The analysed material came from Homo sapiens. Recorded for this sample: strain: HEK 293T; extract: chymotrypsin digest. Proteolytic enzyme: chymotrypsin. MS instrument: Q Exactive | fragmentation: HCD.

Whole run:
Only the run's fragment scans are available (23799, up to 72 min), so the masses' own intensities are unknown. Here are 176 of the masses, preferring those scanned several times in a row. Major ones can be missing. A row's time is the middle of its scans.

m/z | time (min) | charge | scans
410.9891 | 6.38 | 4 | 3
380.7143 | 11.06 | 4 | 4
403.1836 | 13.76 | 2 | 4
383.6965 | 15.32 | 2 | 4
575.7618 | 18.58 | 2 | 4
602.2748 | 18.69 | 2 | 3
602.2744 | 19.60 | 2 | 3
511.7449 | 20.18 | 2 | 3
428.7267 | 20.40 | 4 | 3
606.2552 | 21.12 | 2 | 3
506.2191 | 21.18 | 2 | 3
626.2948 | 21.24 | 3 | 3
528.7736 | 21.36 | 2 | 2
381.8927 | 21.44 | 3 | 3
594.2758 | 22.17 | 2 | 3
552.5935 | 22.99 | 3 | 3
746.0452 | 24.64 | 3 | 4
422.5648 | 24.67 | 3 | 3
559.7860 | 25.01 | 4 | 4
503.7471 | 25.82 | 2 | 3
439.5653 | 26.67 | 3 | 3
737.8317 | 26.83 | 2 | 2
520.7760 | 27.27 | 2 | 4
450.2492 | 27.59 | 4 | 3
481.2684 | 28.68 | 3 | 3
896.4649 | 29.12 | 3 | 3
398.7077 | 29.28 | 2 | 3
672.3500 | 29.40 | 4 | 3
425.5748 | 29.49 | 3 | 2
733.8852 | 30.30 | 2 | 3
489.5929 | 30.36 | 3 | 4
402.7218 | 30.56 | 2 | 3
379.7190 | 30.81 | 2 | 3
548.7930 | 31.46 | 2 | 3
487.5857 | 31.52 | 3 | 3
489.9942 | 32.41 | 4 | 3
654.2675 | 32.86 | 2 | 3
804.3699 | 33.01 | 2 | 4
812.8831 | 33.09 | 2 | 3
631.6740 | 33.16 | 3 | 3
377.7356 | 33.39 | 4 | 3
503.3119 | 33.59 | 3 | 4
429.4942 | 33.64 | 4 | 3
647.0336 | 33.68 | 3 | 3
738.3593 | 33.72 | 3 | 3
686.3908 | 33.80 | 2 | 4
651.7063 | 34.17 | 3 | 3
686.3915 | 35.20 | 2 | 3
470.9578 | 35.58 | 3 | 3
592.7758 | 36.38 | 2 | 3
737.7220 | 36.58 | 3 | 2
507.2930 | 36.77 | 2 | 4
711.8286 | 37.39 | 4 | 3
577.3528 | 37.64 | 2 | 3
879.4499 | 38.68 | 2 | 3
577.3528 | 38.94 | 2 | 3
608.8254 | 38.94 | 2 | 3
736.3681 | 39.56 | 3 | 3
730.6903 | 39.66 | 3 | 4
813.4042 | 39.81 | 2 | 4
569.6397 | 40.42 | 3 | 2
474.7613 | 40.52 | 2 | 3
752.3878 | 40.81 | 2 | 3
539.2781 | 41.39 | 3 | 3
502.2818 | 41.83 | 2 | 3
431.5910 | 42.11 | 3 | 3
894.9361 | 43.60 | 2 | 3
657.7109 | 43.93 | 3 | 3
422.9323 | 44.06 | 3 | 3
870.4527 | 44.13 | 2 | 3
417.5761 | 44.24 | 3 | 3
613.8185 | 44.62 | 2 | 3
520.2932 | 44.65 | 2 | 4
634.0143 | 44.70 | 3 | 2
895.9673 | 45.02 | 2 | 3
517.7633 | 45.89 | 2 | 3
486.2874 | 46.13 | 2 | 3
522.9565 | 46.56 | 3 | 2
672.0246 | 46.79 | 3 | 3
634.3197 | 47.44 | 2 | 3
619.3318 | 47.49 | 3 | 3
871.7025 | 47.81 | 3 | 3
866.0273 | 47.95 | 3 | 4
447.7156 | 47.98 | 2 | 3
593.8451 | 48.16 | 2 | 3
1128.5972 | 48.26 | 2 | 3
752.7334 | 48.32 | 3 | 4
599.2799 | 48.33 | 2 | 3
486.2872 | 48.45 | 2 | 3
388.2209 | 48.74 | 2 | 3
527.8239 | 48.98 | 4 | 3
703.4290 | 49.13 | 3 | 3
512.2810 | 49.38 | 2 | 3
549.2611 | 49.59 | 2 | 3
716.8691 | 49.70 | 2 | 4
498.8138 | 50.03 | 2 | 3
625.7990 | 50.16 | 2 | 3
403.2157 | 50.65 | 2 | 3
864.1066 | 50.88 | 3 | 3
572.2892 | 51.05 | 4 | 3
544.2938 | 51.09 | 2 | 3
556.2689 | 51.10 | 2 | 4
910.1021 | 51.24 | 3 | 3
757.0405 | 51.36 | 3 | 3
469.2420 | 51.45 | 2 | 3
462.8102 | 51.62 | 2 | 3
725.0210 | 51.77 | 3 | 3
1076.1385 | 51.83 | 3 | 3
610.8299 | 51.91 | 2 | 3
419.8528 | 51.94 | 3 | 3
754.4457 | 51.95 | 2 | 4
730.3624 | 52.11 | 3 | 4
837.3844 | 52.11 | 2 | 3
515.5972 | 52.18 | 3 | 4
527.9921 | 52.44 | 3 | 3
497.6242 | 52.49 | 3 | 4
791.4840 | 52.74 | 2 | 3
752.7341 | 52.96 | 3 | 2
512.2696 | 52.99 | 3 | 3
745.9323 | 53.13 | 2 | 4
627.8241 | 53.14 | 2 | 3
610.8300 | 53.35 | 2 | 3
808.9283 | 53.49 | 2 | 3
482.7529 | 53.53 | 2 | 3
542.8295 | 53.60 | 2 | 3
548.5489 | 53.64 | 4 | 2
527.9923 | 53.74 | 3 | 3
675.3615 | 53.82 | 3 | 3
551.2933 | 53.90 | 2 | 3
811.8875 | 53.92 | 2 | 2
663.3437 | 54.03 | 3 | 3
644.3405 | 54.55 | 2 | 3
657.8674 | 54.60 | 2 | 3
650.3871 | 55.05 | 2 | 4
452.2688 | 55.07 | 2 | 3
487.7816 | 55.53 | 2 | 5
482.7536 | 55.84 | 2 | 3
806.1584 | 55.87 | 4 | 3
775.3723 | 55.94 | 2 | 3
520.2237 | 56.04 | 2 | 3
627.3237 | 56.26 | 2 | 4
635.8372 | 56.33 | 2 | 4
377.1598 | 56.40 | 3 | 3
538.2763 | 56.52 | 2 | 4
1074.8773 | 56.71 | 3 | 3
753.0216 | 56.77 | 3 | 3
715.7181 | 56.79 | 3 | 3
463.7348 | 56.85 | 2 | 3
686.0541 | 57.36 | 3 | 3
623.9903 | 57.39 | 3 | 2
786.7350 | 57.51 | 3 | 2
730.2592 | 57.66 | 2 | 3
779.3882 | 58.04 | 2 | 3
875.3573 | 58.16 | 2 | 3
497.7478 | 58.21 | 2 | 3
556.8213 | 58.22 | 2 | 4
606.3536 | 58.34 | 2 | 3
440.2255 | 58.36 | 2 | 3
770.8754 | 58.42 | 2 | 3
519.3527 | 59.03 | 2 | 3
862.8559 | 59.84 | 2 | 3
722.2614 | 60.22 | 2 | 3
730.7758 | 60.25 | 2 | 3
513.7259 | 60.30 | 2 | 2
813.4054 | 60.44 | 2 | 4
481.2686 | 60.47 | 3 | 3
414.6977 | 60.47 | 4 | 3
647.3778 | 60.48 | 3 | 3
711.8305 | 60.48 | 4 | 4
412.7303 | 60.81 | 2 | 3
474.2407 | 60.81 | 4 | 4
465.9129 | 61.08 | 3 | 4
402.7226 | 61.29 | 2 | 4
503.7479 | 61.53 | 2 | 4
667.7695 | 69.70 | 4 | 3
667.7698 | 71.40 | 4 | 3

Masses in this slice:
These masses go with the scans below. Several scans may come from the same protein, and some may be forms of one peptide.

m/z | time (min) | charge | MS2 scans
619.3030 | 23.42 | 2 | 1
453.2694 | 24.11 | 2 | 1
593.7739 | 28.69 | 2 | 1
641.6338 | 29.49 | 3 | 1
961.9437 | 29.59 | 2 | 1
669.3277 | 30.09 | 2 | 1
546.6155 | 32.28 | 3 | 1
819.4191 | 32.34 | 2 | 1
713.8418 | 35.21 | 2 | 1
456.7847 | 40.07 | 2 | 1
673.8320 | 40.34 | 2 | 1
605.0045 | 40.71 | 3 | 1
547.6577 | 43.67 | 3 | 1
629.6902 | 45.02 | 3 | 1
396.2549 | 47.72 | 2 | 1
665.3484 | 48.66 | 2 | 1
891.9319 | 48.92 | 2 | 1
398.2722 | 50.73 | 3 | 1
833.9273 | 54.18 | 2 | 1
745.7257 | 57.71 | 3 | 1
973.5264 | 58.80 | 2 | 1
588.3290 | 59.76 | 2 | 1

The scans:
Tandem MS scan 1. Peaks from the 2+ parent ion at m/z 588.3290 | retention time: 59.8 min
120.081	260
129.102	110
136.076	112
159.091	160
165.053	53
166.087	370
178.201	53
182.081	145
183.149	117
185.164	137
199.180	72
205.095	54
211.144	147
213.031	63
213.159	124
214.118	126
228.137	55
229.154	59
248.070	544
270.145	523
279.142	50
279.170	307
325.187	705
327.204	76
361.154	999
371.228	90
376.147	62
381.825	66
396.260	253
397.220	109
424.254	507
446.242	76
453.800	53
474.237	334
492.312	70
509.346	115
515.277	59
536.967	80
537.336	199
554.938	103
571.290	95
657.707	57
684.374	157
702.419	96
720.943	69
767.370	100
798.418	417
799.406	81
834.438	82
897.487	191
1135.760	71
Candidate peptides: {"SC(+57.02)LIPLNVLF": "99%"}
From: AP-2 complex subunit beta (AP2B1, P63010)
Fragment ions:
imm(F): 120.08
y1: 166.09
internal-IP-CO: 183.15
internal-VL-CO: 185.16
internal-IP: 211.14
internal-VL: 213.16
internal-NV: 214.12
b2: 248.07
y2: 279.17
internal-PLN: 325.19
internal-LNV: 327.20
b3: 361.15
internal-PLNV: 424.25
a4: 446.24
b4: 474.24
internal-PLNVL: 537.34
b5: 571.29
b6: 684.37
y6: 702.42
b7: 798.42
b8: 897.49

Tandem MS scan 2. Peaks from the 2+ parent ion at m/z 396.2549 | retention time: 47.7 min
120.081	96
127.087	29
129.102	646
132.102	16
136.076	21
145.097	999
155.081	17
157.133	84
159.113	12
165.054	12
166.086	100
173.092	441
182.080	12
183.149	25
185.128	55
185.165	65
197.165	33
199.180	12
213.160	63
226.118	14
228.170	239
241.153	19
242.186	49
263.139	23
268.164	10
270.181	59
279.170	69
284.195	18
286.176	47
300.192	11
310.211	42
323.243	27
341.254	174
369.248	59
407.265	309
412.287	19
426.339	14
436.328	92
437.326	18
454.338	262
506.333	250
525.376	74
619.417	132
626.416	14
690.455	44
Candidate peptides: {"TAIVKLF": "99%"}
From: AP-2 complex subunit beta (AP2B1, P63010) (or a close relative)
Fragment ions:
imm(F): 120.08
a2: 145.10
b2-H2O: 155.08
internal-AI-CO: 157.13
y1: 166.09
b2: 173.09
internal-AI: 185.13
internal-IV-CO: 185.17
internal-IV: 213.16
internal-VK: 228.17
internal-KL: 242.19
b3-H2O: 268.16
y2: 279.17
internal-AIV: 284.20
b3: 286.18
y5++: 310.21
internal-IVK: 341.25
y3: 407.27
internal-IVKL: 454.34
y4: 506.33
y5: 619.42
y6: 690.46

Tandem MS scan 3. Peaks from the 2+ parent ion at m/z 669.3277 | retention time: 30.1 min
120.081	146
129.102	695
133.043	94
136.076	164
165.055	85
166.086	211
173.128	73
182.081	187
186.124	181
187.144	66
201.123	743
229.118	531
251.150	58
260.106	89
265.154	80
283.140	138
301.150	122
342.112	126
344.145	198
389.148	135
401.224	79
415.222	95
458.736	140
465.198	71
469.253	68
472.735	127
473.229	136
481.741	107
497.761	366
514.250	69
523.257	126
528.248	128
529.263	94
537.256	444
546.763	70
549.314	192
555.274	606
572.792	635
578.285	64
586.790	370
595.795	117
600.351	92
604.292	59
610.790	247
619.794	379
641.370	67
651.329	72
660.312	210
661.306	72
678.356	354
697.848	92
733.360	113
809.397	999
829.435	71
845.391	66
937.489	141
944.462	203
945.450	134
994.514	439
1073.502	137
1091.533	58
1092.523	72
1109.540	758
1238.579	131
Candidate peptides: {"VEDGKMERQVF": "99%"}
From: AP-2 complex subunit beta (AP2B1, P63010)
Fragment ions:
imm(F): 120.08
y1: 166.09
internal-GK: 186.12
a2: 201.12
b2: 229.12
y2: 265.15
internal-DGK: 301.15
b3: 344.15
y7++: 469.25
b8++: 473.23
y8++: 497.76
b9-H2O++: 528.25
b5: 529.26
b9++: 537.26
y9-NH3++: 546.76
y4: 549.31
y9++: 555.27
b10++: 586.79
y10-H2O++: 610.79
y10++: 619.79
y5: 678.36
y6: 809.40
y7: 937.49
b8: 945.45
y8: 994.51
b9: 1073.50
y9-H2O: 1091.53
y9-NH3: 1092.52
y9: 1109.54
y10: 1238.58

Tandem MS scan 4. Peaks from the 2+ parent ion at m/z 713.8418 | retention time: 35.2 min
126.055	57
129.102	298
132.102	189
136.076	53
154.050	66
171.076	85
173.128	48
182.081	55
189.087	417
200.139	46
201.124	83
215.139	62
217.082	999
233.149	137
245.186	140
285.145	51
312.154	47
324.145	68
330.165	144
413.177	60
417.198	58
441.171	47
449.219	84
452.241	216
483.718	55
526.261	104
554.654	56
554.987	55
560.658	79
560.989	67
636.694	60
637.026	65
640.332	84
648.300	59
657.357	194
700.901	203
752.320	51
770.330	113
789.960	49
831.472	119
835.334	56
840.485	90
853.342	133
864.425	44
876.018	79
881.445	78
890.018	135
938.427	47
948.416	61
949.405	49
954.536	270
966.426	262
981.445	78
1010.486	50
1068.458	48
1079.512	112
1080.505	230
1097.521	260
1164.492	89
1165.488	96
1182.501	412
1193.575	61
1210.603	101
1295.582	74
Candidate peptides: {"SEISESHPNSNLL": "99%"}
From: AP-2 complex subunit beta (AP2B1, P63010)
Fragment ions:
y1: 132.10
internal-IS-CO: 173.13
a2: 189.09
internal-IS: 201.12
b2: 217.08
y2: 245.19
b3-H2O: 312.15
b3: 330.17
internal-PNSN: 413.18
b4: 417.20
internal-SESH: 441.17
internal-PNSNL: 526.26
y6-NH3: 640.33
b12++: 648.30
y6: 657.36
b7-H2O: 752.32
b7: 770.33
y8-NH3: 864.43
y8: 881.45
y9: 1010.49
b10: 1068.46
y10-H2O: 1079.51
y10-NH3: 1080.51
y10: 1097.52
b11-H2O: 1164.49
b11-H2O 13C: 1165.49
b11: 1182.50
y11-NH3: 1193.58
y11: 1210.60
b12: 1295.58

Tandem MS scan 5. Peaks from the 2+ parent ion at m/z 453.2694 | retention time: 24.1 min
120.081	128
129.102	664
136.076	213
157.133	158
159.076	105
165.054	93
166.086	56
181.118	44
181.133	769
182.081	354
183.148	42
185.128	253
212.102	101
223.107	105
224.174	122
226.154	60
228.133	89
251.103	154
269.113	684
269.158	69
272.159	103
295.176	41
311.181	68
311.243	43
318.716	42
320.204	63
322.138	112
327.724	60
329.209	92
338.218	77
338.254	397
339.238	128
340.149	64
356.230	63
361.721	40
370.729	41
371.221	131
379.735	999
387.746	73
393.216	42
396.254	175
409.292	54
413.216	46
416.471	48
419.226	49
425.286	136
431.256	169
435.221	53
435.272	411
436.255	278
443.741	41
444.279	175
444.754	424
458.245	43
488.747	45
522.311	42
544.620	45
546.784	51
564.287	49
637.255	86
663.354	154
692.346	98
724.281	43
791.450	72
Candidate peptides: unidentified

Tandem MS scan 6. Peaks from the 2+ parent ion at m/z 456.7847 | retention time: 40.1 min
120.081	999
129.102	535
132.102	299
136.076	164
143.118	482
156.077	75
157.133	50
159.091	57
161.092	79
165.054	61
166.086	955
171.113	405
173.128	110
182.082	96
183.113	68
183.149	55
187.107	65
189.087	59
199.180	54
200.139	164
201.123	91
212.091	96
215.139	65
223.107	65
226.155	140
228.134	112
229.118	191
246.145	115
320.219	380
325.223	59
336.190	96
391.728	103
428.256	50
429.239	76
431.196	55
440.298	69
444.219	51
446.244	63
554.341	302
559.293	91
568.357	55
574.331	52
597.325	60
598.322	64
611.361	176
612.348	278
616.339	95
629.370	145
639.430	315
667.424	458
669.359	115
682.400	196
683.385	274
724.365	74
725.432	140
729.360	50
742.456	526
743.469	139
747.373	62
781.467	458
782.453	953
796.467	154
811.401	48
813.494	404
Candidate peptides: {"VALRNINL": "99%"}
From: AP-2 complex subunit beta (AP2B1, P63010) (or a close relative)
Fragment ions:
y1: 132.10
a2: 143.12
b2: 171.11
y2-H2O: 228.13
y2-NH3: 229.12
y2: 246.15
b4: 440.30
b5: 554.34
y5-NH3: 612.35
y5: 629.37
a6: 639.43
b6: 667.42
y6-NH3: 725.43
y6: 742.46
b7: 781.47
y7-NH3: 796.47
y7: 813.49

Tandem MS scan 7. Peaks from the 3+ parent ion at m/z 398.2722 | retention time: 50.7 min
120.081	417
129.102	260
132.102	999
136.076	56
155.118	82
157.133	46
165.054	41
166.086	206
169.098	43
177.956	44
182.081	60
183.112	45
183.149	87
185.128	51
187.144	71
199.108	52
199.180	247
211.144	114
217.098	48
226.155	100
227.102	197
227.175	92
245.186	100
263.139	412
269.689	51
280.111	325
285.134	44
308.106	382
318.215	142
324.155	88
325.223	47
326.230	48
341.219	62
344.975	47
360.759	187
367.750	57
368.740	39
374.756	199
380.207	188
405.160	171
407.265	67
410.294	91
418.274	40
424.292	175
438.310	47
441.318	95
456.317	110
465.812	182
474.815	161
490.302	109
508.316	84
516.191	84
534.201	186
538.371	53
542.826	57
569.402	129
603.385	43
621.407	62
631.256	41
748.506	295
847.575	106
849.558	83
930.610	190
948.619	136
Candidate peptides: {"KKLAPPLVTLL": "99%"}
From: AP-2 complex subunit beta (AP2B1, P63010) (or a close relative)
Fragment ions:
b2++: 129.10
y1: 132.10
y2-H2O: 227.18
y2: 245.19
b5++: 269.69
b6++: 318.22
b7++: 374.76
internal-PPLV: 407.27
b8++: 424.29
b4: 441.32
b9-H2O++: 465.81
b9++: 474.82
internal-PPLVT: 508.32
b5: 538.37
b7: 748.51
b8: 847.58
b9-H2O: 930.61
b9: 948.62

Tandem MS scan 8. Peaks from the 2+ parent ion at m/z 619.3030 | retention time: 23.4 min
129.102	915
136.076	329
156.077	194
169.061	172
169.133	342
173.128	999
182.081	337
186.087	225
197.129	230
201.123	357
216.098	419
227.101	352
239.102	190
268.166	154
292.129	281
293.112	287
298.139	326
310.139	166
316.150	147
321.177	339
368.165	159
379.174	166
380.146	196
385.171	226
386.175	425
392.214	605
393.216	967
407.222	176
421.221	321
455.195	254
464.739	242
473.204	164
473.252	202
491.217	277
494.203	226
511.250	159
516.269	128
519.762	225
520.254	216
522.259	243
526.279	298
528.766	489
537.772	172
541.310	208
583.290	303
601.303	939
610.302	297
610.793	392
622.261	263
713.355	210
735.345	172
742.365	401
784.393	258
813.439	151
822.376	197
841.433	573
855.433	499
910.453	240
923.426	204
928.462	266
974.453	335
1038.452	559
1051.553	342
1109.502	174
Candidate peptides: {"KC(+57.02)RAPEVSQY": "99%"}
From: AP-2 complex subunit beta (AP2B1, P63010)
Fragment ions:
imm(Y): 136.08
y1: 182.08
y2-H2O: 292.13
y2-NH3: 293.11
internal-APE: 298.14
y2: 310.14
internal-EVS: 316.15
y3-NH3: 380.15
b7++: 421.22
b8++: 464.74
b4: 516.27
b9-H2O++: 519.76
b9-NH3++: 520.25
b9++: 528.77
parent-H2O++: 610.30
parent-NH3++: 610.79
b6: 742.37
a7: 813.44
b7: 841.43
b8-H2O: 910.45
b8: 928.46
y9: 1109.50

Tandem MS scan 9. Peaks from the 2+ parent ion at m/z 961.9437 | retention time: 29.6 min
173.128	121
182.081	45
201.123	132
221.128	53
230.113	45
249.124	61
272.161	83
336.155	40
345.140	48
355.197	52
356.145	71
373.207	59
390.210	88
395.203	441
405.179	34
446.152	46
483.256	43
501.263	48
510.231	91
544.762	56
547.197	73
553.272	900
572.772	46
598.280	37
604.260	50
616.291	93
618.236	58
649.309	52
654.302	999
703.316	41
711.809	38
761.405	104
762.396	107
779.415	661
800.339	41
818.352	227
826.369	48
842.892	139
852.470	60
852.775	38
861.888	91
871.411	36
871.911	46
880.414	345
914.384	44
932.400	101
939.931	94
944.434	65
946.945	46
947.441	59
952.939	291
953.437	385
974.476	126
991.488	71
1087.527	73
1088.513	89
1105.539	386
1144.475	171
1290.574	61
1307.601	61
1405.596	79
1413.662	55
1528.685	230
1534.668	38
Candidate peptides: {"SLATQDSDNPDLRDRGY": "99%"}
From: AP-2 complex subunit beta (AP2B1, P63010) (or a close relative)
Fragment ions:
a2: 173.13
y1: 182.08
b2: 201.12
internal-TQ: 230.11
b3: 272.16
internal-TQD: 345.14
b4-H2O: 355.20
b4: 373.21
y3: 395.20
internal-QDSD: 446.15
b5-H2O: 483.26
b5: 501.26
y4: 510.23
y9-NH3++: 544.76
y9++: 553.27
b6-H2O: 598.28
b6: 616.29
y5-NH3: 649.31
y11++: 654.30
b7: 703.32
y12++: 711.81
y6-H2O: 761.41
y6-NH3: 762.40
y6: 779.42
b8-H2O: 800.34
b8: 818.35
y14++: 826.37
b15++: 842.89
y15++: 861.89
b16++: 871.41
b16++ 13C: 871.91
b9-H2O: 914.38
b9: 932.40
parent-H2O++: 952.94
parent-NH3++: 953.44
y8-NH3: 974.48
y8: 991.49
y9-H2O: 1087.53
y9-NH3: 1088.51
y9: 1105.54
b11: 1144.48
y11-NH3: 1290.57
y11: 1307.60
y12-NH3: 1405.60
b13: 1413.66
b14: 1528.69

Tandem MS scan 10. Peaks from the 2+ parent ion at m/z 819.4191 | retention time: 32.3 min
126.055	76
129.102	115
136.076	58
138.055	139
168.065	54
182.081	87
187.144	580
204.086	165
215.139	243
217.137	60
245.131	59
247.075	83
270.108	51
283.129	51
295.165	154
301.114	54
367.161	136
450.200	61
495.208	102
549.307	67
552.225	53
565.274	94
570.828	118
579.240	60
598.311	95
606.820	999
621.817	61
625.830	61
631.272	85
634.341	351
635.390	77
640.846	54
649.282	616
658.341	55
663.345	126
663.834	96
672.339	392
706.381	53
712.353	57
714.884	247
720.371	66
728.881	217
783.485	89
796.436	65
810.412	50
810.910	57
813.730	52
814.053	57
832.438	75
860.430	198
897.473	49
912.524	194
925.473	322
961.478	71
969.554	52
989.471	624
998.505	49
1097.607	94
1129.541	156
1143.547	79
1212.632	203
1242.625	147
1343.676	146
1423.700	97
Candidate peptides: {"TIAKRNVEGQDMLY": "99%"}
From: AP-2 complex subunit beta (AP2B1, P63010)
Fragment ions:
imm(Y): 136.08
y1: 182.08
a2: 187.14
b2: 215.14
internal-ML-CO: 217.14
internal-ML: 245.13
internal-DM: 247.08
y2: 295.17
internal-GQD: 301.11
b10++: 549.31
b11-NH3++: 598.31
b11++: 606.82
b12++: 672.34
y12++: 712.35
b13-NH3++: 720.37
b13++: 728.88
b7: 783.49
parent-H2O++: 810.41
parent-NH3++: 810.91
b8: 912.52
b9: 969.55
b10: 1097.61
b11: 1212.63
b12: 1343.68
y12: 1423.70

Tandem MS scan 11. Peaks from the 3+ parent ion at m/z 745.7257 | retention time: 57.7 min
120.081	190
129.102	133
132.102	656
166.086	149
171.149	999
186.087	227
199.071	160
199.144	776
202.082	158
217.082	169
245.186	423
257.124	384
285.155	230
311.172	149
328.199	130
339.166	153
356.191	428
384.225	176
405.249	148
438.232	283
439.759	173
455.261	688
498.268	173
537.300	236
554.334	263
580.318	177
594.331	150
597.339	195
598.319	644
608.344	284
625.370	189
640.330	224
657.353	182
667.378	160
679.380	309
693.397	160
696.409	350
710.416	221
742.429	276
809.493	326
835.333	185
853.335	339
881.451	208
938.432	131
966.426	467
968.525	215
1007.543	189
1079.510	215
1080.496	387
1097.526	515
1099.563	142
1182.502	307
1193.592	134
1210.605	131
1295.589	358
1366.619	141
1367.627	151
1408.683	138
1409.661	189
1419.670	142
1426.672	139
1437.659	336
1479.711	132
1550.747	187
Relative to scan 4, this peptide measures about 808.49 Da heavier. Shared peaks include scan 4's y1, y2, y6, y8, y10 and y11.
Candidate peptides: {"VVANAVAALSEISESHPNSNLL": "99%"}
From: AP-2 complex subunit beta (AP2B1, P63010)
Fragment ions:
y1: 132.10
a2: 171.15
internal-AN: 186.09
internal-SE-H2O: 199.07
b2: 199.14
internal-NS: 202.08
internal-SE: 217.08
y2: 245.19
internal-ANA: 257.12
internal-VAN: 285.16
internal-VANA: 356.19
b4: 384.23
b5-NH3: 438.23
b5: 455.26
b6-NH3: 537.30
b6: 554.33
b7-NH3: 608.34
b7: 625.37
y6-NH3: 640.33
y6: 657.35
b8-NH3: 679.38
b8: 696.41
b9: 809.49
y8: 881.45
b11-H2O: 1007.54
y10-H2O: 1079.51
y10-NH3: 1080.50
y10: 1097.53
y11-NH3: 1193.59
y11: 1210.61
y13-H2O: 1408.68
y13-NH3: 1409.66
y13: 1426.67

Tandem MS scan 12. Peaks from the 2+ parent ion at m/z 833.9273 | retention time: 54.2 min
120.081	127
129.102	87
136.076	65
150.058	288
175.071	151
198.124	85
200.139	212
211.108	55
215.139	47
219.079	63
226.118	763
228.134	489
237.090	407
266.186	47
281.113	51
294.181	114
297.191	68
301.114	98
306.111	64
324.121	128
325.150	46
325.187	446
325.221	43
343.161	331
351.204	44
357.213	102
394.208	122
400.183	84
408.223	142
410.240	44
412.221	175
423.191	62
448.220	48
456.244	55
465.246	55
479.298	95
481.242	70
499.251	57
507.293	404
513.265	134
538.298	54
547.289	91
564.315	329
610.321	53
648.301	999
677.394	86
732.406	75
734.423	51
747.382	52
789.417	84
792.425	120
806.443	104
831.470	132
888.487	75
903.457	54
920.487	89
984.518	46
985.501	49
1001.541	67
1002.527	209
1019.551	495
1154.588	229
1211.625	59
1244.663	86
Candidate peptides: {"NLDLGPPVNVPQVSSM": "99%"}
From: AP-2 complex subunit beta (AP2B1, P63010)
Fragment ions:
y1: 150.06
internal-SS: 175.07
internal-PQ-CO: 198.12
a2: 200.14
b2-NH3: 211.11
y2-H2O: 219.08
internal-PQ: 226.12
b2: 228.13
y2: 237.09
internal-PPV: 294.18
y3-H2O: 306.11
y3: 324.12
b3-H2O: 325.15
internal-VPQ: 325.19
b3: 343.16
internal-GPPV: 351.20
internal-PPVN: 408.22
internal-PVNV: 410.24
internal-PQVS: 412.22
y4: 423.19
b4: 456.24
internal-PQVSS: 499.25
internal-PPVNV: 507.29
b5: 513.27
b6: 610.32
y6: 648.30
b8-NH3: 789.42
b8: 806.44
b9-NH3: 903.46
b9: 920.49
b10-H2O: 1001.54
b10-NH3: 1002.53
b10: 1019.55
y11: 1154.59
b12: 1244.66

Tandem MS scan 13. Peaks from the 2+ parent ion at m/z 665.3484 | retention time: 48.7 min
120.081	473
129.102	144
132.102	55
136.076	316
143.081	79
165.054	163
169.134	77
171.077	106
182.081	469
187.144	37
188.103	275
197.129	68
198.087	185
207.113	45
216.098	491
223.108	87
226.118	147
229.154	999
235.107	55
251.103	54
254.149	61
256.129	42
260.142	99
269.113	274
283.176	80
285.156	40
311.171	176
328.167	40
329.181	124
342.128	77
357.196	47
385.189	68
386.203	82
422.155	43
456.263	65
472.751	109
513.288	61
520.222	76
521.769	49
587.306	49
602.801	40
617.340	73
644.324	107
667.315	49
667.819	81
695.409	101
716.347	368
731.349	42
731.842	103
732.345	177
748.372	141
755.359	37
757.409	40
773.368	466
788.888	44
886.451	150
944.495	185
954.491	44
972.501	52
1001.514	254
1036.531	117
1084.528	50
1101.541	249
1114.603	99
Candidate peptides: {"NTLGPVMKMEPL": "99%"}
From: AP-2 complex subunit beta (AP2B1, P63010)
Fragment ions:
y1: 132.10
internal-PV-CO: 169.13
a2: 188.10
internal-PV: 197.13
b2-H2O: 198.09
b2: 216.10
y2: 229.15
internal-GPV: 254.15
internal-MK: 260.14
b3-H2O: 311.17
internal-PVM: 328.17
b3: 329.18
internal-GPVM: 385.19
b4: 386.20
internal-PVMK: 456.26
y8++: 472.75
internal-MKME: 520.22
internal-PVMKM: 587.31
internal-PVMKME: 716.35
y6-NH3: 731.35
y6: 748.37
y8: 944.50
b9-H2O: 954.49
b9: 972.50
y9: 1001.51
b10: 1101.54
y10: 1114.60

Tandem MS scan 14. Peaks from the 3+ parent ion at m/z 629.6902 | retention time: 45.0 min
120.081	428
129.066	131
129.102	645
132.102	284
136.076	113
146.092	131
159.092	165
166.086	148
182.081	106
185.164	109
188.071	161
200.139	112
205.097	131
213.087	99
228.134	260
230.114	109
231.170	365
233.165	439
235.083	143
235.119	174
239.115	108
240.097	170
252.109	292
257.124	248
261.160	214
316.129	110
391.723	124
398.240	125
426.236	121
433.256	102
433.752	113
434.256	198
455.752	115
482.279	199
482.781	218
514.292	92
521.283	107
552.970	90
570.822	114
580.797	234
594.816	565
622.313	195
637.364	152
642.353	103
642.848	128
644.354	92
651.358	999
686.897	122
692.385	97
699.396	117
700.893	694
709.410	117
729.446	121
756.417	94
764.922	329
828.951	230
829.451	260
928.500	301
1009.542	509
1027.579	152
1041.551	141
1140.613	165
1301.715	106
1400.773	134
Candidate peptides: {"FLKKPSETQELVQQVL": "90%"}
From: AP-2 complex subunit beta (AP2B1, P63010)
Fragment ions:
imm(F): 120.08
y1: 132.10
internal-VQ-CO: 200.14
internal-VQ: 228.13
internal-TQ: 230.11
y2: 231.17
a2: 233.17
internal-QQ: 257.12
b2: 261.16
b10++: 594.82
b11-H2O++: 642.35
b11-NH3++: 642.85
b11++: 651.36
b12-NH3++: 692.39
b12++: 700.89
b13++: 764.92
b14++: 828.95
b14++ 13C: 829.45
b11: 1301.72
b12: 1400.77

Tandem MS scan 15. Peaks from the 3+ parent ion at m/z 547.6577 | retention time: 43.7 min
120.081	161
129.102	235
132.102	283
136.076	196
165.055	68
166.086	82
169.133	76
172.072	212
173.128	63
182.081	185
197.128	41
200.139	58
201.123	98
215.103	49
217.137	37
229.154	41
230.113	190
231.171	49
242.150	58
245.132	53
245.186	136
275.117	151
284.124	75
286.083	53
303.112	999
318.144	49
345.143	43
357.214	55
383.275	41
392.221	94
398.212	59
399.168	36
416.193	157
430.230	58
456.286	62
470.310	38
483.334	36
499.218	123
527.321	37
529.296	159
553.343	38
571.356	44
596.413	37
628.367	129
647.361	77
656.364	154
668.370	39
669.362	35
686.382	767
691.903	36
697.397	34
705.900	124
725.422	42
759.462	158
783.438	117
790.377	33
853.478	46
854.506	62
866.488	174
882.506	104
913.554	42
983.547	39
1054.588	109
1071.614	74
Candidate peptides: {"RLLSTDPVTAKEVVL": "99%"}
From: AP-2 complex subunit beta (AP2B1, P63010)
Fragment ions:
y1: 132.10
y2: 231.17
internal-KEV: 357.21
b3: 383.28
b7++: 392.22
internal-TAKE: 430.23
b4: 470.31
b5-H2O: 553.34
b5: 571.36
b12-H2O++: 647.36
b12++: 656.36
b6-H2O: 668.37
b6-NH3: 669.36
b6: 686.38
b13++: 705.90
y7: 759.46
b7: 783.44
a8: 854.51
b8: 882.51
b9: 983.55
b10: 1054.59

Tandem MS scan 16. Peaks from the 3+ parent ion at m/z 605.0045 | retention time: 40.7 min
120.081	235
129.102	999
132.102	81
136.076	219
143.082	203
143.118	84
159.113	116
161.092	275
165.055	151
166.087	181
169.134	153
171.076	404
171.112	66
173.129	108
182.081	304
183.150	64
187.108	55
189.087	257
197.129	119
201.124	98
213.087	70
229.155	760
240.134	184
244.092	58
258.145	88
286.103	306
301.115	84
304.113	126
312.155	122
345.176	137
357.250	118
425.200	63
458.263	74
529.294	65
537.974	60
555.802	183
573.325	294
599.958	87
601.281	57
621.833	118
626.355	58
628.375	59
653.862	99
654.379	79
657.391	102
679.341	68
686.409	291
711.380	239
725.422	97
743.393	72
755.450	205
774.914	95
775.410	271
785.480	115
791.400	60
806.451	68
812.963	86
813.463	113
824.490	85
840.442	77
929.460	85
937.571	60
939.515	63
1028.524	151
Candidate peptides: {"STDPVTAKEVVLSEKPL": "99%"}
From: AP-2 complex subunit beta (AP2B1, P63010)
Fragment ions:
y1: 132.10
a2: 161.09
b2-H2O: 171.08
b2: 189.09
y2: 229.16
b3-H2O: 286.10
b3: 304.11
internal-DPV: 312.16
internal-SEK: 345.18
y3: 357.25
internal-LSEK: 458.26
y5: 573.33
b6: 601.28
internal-PVTAKE: 626.36
y12++: 657.39
y6: 686.41
y14++: 755.45
y7: 785.48
y15++: 812.96
y15++ 13C: 813.46
b9: 929.46
b10: 1028.52

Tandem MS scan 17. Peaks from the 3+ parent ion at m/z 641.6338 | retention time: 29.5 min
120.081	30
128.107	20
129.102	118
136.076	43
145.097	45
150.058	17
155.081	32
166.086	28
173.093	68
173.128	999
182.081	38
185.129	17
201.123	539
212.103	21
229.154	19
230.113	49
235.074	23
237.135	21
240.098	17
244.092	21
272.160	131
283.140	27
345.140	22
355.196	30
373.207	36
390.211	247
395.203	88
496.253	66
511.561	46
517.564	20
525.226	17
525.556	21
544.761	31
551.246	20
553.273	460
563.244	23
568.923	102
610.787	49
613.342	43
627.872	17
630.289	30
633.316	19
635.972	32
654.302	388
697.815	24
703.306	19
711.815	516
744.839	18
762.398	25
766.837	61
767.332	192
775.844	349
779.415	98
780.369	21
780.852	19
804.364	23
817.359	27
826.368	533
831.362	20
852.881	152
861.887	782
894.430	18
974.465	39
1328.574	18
The same neutral mass as scan 9, in a different charge state and at about the same time. Shared peaks include scan 9's y1, y3, y6, y9++, y11++, y12++, y14++ and y15++.
Candidate peptides: {"SLATQDSDNPDLRDRGY": "99%"}
From: AP-2 complex subunit beta (AP2B1, P63010) (or a close relative)
Fragment ions:
imm(Y): 136.08
internal-AT-CO: 145.10
internal-AT-H2O: 155.08
internal-AT: 173.09
a2: 173.13
y1: 182.08
internal-LA: 185.13
b2: 201.12
internal-NP: 212.10
internal-TQ: 230.11
internal-QD: 244.09
b3: 272.16
internal-TQD: 345.14
b4-H2O: 355.20
b4: 373.21
y6++: 390.21
y3: 395.20
y8++: 496.25
y9-NH3++: 544.76
y14+++: 551.25
y9++: 553.27
y10++: 610.79
y11++: 654.30
y12-NH3++: 703.31
y12++: 711.82
y13-H2O++: 766.84
y13-NH3++: 767.33
y13++: 775.84
y6: 779.42
y14-H2O++: 817.36
y14++: 826.37
y15-H2O++: 852.88
y15++: 861.89
y8-NH3: 974.47

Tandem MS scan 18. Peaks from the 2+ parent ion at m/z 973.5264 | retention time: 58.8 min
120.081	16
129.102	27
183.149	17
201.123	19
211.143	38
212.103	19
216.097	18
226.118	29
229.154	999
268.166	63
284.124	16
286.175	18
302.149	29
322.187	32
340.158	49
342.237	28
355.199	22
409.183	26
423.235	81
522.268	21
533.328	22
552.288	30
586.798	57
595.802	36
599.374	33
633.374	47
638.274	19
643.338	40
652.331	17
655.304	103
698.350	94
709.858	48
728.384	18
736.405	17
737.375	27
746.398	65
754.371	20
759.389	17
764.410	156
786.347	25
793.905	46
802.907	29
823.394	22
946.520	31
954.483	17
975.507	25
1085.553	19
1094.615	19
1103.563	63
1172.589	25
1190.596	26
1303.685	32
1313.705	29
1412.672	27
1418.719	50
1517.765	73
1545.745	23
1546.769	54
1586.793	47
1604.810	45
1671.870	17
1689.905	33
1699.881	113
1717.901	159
Candidate peptides: {"AIHTPLMPNQSIDVSLPL": "99%"}
From: AP-2 complex subunit beta (AP2B1, P63010)
Fragment ions:
internal-SI: 201.12
y2-H2O: 211.14
internal-PN: 212.10
internal-QS: 216.10
y2: 229.15
b3: 322.19
y3: 342.24
b4: 423.24
b10++: 552.29
b11-H2O++: 586.80
b11++: 595.80
b6: 633.37
b12-H2O++: 643.34
internal-PNQSID: 655.30
b13++: 709.86
b7-H2O: 746.40
b14++: 759.39
b7: 764.41
b15-H2O++: 793.91
b15++: 802.91
b9: 975.51
b10-H2O: 1085.55
b10: 1103.56
b11-H2O: 1172.59
b11: 1190.60
b12: 1303.69
b13: 1418.72
b14: 1517.77
b15-H2O: 1586.79
b15: 1604.81
a16: 1689.91
b16-H2O: 1699.88
b16: 1717.90

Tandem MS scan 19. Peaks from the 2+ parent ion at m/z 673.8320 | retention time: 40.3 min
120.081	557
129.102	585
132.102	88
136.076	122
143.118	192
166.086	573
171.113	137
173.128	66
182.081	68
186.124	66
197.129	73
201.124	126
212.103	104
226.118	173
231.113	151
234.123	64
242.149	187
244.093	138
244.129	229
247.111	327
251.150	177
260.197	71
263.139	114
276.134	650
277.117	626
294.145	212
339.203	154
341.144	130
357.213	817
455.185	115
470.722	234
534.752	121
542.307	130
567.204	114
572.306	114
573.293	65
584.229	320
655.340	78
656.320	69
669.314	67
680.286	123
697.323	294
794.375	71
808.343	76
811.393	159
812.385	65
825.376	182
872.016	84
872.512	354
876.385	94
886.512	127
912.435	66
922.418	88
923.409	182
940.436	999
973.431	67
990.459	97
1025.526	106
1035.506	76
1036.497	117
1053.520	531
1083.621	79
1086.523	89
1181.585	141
Candidate peptides: {"KDIPNENELQF": "99%"}
From: AP-2 complex subunit beta (AP2B1, P63010)
Fragment ions:
imm(F): 120.08
y1: 166.09
internal-PN: 212.10
b2-H2O: 226.12
internal-LQ: 242.15
internal-NE: 244.09
b2: 244.13
y2-H2O: 276.13
y2-NH3: 277.12
y2: 294.15
b3-H2O: 339.20
internal-PNE: 341.14
b3: 357.21
internal-PNEN: 455.19
b8++: 470.72
internal-PNENE: 584.23
b7-NH3: 794.38
b7: 811.39
b8-H2O: 922.42
b8-NH3: 923.41
b8: 940.44
y8-NH3: 973.43
y8: 990.46
a9: 1025.53
b9-H2O: 1035.51
b9-NH3: 1036.50
b9: 1053.52
b10: 1181.59

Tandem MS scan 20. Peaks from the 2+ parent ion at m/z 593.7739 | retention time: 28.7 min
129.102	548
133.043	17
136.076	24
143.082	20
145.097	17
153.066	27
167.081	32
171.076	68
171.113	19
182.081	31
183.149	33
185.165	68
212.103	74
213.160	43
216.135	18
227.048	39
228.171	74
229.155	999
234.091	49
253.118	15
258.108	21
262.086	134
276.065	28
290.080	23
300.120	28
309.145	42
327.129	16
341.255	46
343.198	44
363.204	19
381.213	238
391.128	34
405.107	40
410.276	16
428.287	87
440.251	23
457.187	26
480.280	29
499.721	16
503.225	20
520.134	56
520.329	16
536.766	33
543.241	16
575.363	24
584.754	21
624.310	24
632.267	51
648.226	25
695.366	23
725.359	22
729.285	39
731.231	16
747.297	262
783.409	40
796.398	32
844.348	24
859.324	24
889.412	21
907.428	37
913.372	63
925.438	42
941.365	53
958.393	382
Candidate peptides: {"VKDC(+57.02)EDPNPL": "99%"}
From: AP-2 complex subunit beta (AP2B1, P63010) (or a close relative)
Fragment ions:
imm(C(cam)): 133.04
internal-PN: 212.10
b2: 228.17
y2: 229.16
internal-C(+57.02)E-CO: 262.09
internal-DC(+57.02): 276.07
internal-C(+57.02)E: 290.08
internal-DPN: 327.13
b3: 343.20
internal-DC(+57.02)E: 405.11
y4: 440.25
b4: 503.23
internal-DC(+57.02)ED: 520.13
b5: 632.27
b6-H2O: 729.29
b6: 747.30
b7: 844.35
b8-NH3: 941.37
b8: 958.39

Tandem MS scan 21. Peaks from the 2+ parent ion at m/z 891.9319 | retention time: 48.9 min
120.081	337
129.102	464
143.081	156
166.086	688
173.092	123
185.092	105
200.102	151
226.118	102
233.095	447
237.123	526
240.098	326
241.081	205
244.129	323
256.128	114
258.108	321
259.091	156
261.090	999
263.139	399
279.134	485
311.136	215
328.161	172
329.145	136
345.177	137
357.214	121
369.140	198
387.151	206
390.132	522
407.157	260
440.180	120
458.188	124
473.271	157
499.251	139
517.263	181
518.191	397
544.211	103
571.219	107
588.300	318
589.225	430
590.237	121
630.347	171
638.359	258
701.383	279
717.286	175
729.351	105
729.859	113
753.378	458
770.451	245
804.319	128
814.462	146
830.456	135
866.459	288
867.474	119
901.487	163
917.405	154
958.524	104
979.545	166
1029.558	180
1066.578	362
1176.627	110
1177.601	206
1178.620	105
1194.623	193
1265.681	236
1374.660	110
Candidate peptides: {"MEEQAQSLIDKTTAAF": "99%"}
From: U1 small nuclear ribonucleoprotein C (SNRPC, P09234)
Fragment ions:
imm(F): 120.08
internal-AA: 143.08
y1: 166.09
internal-TA: 173.09
internal-QA: 200.10
a2: 233.10
y2: 237.12
internal-EQ-H2O: 240.10
internal-EE-H2O: 241.08
internal-DK: 244.13
internal-EQ: 258.11
internal-EE: 259.09
b2: 261.09
internal-EQA-H2O: 311.14
internal-QAQ: 328.16
internal-EQA: 329.15
internal-DKT: 345.18
internal-IDK: 357.21
internal-EEQ-H2O: 369.14
internal-EEQ: 387.15
b3: 390.13
internal-EEQA: 458.19
b4: 518.19
b5-H2O: 571.22
b5: 589.23
y6: 638.36
b6: 717.29
b13-H2O++: 729.35
b13-H2O++ 13C: 729.86
y7: 753.38
b7: 804.32
y8: 866.46
b8: 917.41
y9: 979.55
y10: 1066.58
y11-H2O: 1176.63
y11-NH3: 1177.60
y11: 1194.62
y12: 1265.68
b12: 1374.66

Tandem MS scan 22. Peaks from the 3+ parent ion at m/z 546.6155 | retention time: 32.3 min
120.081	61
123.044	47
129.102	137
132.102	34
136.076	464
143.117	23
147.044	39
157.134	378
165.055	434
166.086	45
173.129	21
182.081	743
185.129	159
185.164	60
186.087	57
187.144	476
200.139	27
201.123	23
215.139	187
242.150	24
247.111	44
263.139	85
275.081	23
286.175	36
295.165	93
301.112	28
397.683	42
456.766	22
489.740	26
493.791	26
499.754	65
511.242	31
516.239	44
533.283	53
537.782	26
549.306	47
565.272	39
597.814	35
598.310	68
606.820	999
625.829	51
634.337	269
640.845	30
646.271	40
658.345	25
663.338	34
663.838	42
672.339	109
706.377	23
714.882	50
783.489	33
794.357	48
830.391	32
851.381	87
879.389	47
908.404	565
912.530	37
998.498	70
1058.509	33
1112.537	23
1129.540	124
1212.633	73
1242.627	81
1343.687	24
The same neutral mass as scan 10, at another charge and at about the same time. Shared peaks include that scan's b7, b8, b10++, b11, b11++, b12++, y1 and y2.
Candidate peptides: {"TIAKRNVEGQDMLY": "99%"}
From: AP-2 complex subunit beta (AP2B1, P63010)
Fragment ions:
imm(Y): 136.08
y1: 182.08
internal-GQ: 186.09
a2: 187.14
internal-AK: 200.14
b2: 215.14
b3: 286.18
y2: 295.17
internal-GQD: 301.11
b8++: 456.77
b10++: 549.31
b11-H2O++: 597.81
b11-NH3++: 598.31
b11++: 606.82
b12-H2O++: 663.34
b12-H2O++ 13C: 663.84
b12++: 672.34
b7: 783.49
b8: 912.53
b11: 1212.63
Likely co-fragmented peptide: ALGGC(+57.02)TNRPF (2+), giving y1 166.09, b2 185.13, b3 242.15, y2 263.14, y4 533.28, y6 794.36, b8 830.39, y7 851.38, y8 908.40

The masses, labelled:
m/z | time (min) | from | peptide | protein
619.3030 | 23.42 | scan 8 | KC(+57.02)RAPEVSQY | AP2B1
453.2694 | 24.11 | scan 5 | unknown | -
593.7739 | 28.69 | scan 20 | VKDC(+57.02)EDPNPL | AP2B1 (or a close relative)
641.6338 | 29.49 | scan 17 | SLATQDSDNPDLRDRGY | AP2B1 (or a close relative)
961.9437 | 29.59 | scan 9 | SLATQDSDNPDLRDRGY | AP2B1 (or a close relative)
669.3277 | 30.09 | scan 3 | VEDGKMERQVF | AP2B1
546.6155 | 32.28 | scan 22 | TIAKRNVEGQDMLY | AP2B1
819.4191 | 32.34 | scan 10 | TIAKRNVEGQDMLY | AP2B1
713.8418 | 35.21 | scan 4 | SEISESHPNSNLL | AP2B1
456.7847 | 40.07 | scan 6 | VALRNINL | AP2B1 (or a close relative)
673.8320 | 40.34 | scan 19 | KDIPNENELQF | AP2B1
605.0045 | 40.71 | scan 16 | STDPVTAKEVVLSEKPL | AP2B1
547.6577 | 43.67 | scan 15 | RLLSTDPVTAKEVVL | AP2B1
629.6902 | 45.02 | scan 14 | FLKKPSETQELVQQVL | AP2B1
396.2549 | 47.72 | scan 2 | TAIVKLF | AP2B1 (or a close relative)
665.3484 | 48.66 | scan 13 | NTLGPVMKMEPL | AP2B1
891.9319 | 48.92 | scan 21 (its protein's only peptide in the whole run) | MEEQAQSLIDKTTAAF | SNRPC (rests on one peptide)
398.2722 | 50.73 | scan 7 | KKLAPPLVTLL | AP2B1 (or a close relative)
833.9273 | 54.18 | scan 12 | NLDLGPPVNVPQVSSM | AP2B1
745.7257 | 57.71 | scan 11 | VVANAVAALSEISESHPNSNLL | AP2B1
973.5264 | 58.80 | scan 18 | AIHTPLMPNQSIDVSLPL | AP2B1
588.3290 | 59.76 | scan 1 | SC(+57.02)LIPLNVLF | AP2B1

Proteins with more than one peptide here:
- Scans 1, 2, 3, 4, 6, 7, 8, 9, 10, 11, 12, 13, 14, 15, 16, 17, 18, 19, 20 and 22: 18 peptides of AP-2 complex subunit beta (AP2B1, P63010). These scans cover residues 92-101, 176-197, 282-292, 301-308, 486-524, 528-547, 633-648, 771-800, 817-837, 842-852, 875-888 and 917-926 of its 937 residues. 5 of the peptides could also come from a close relative.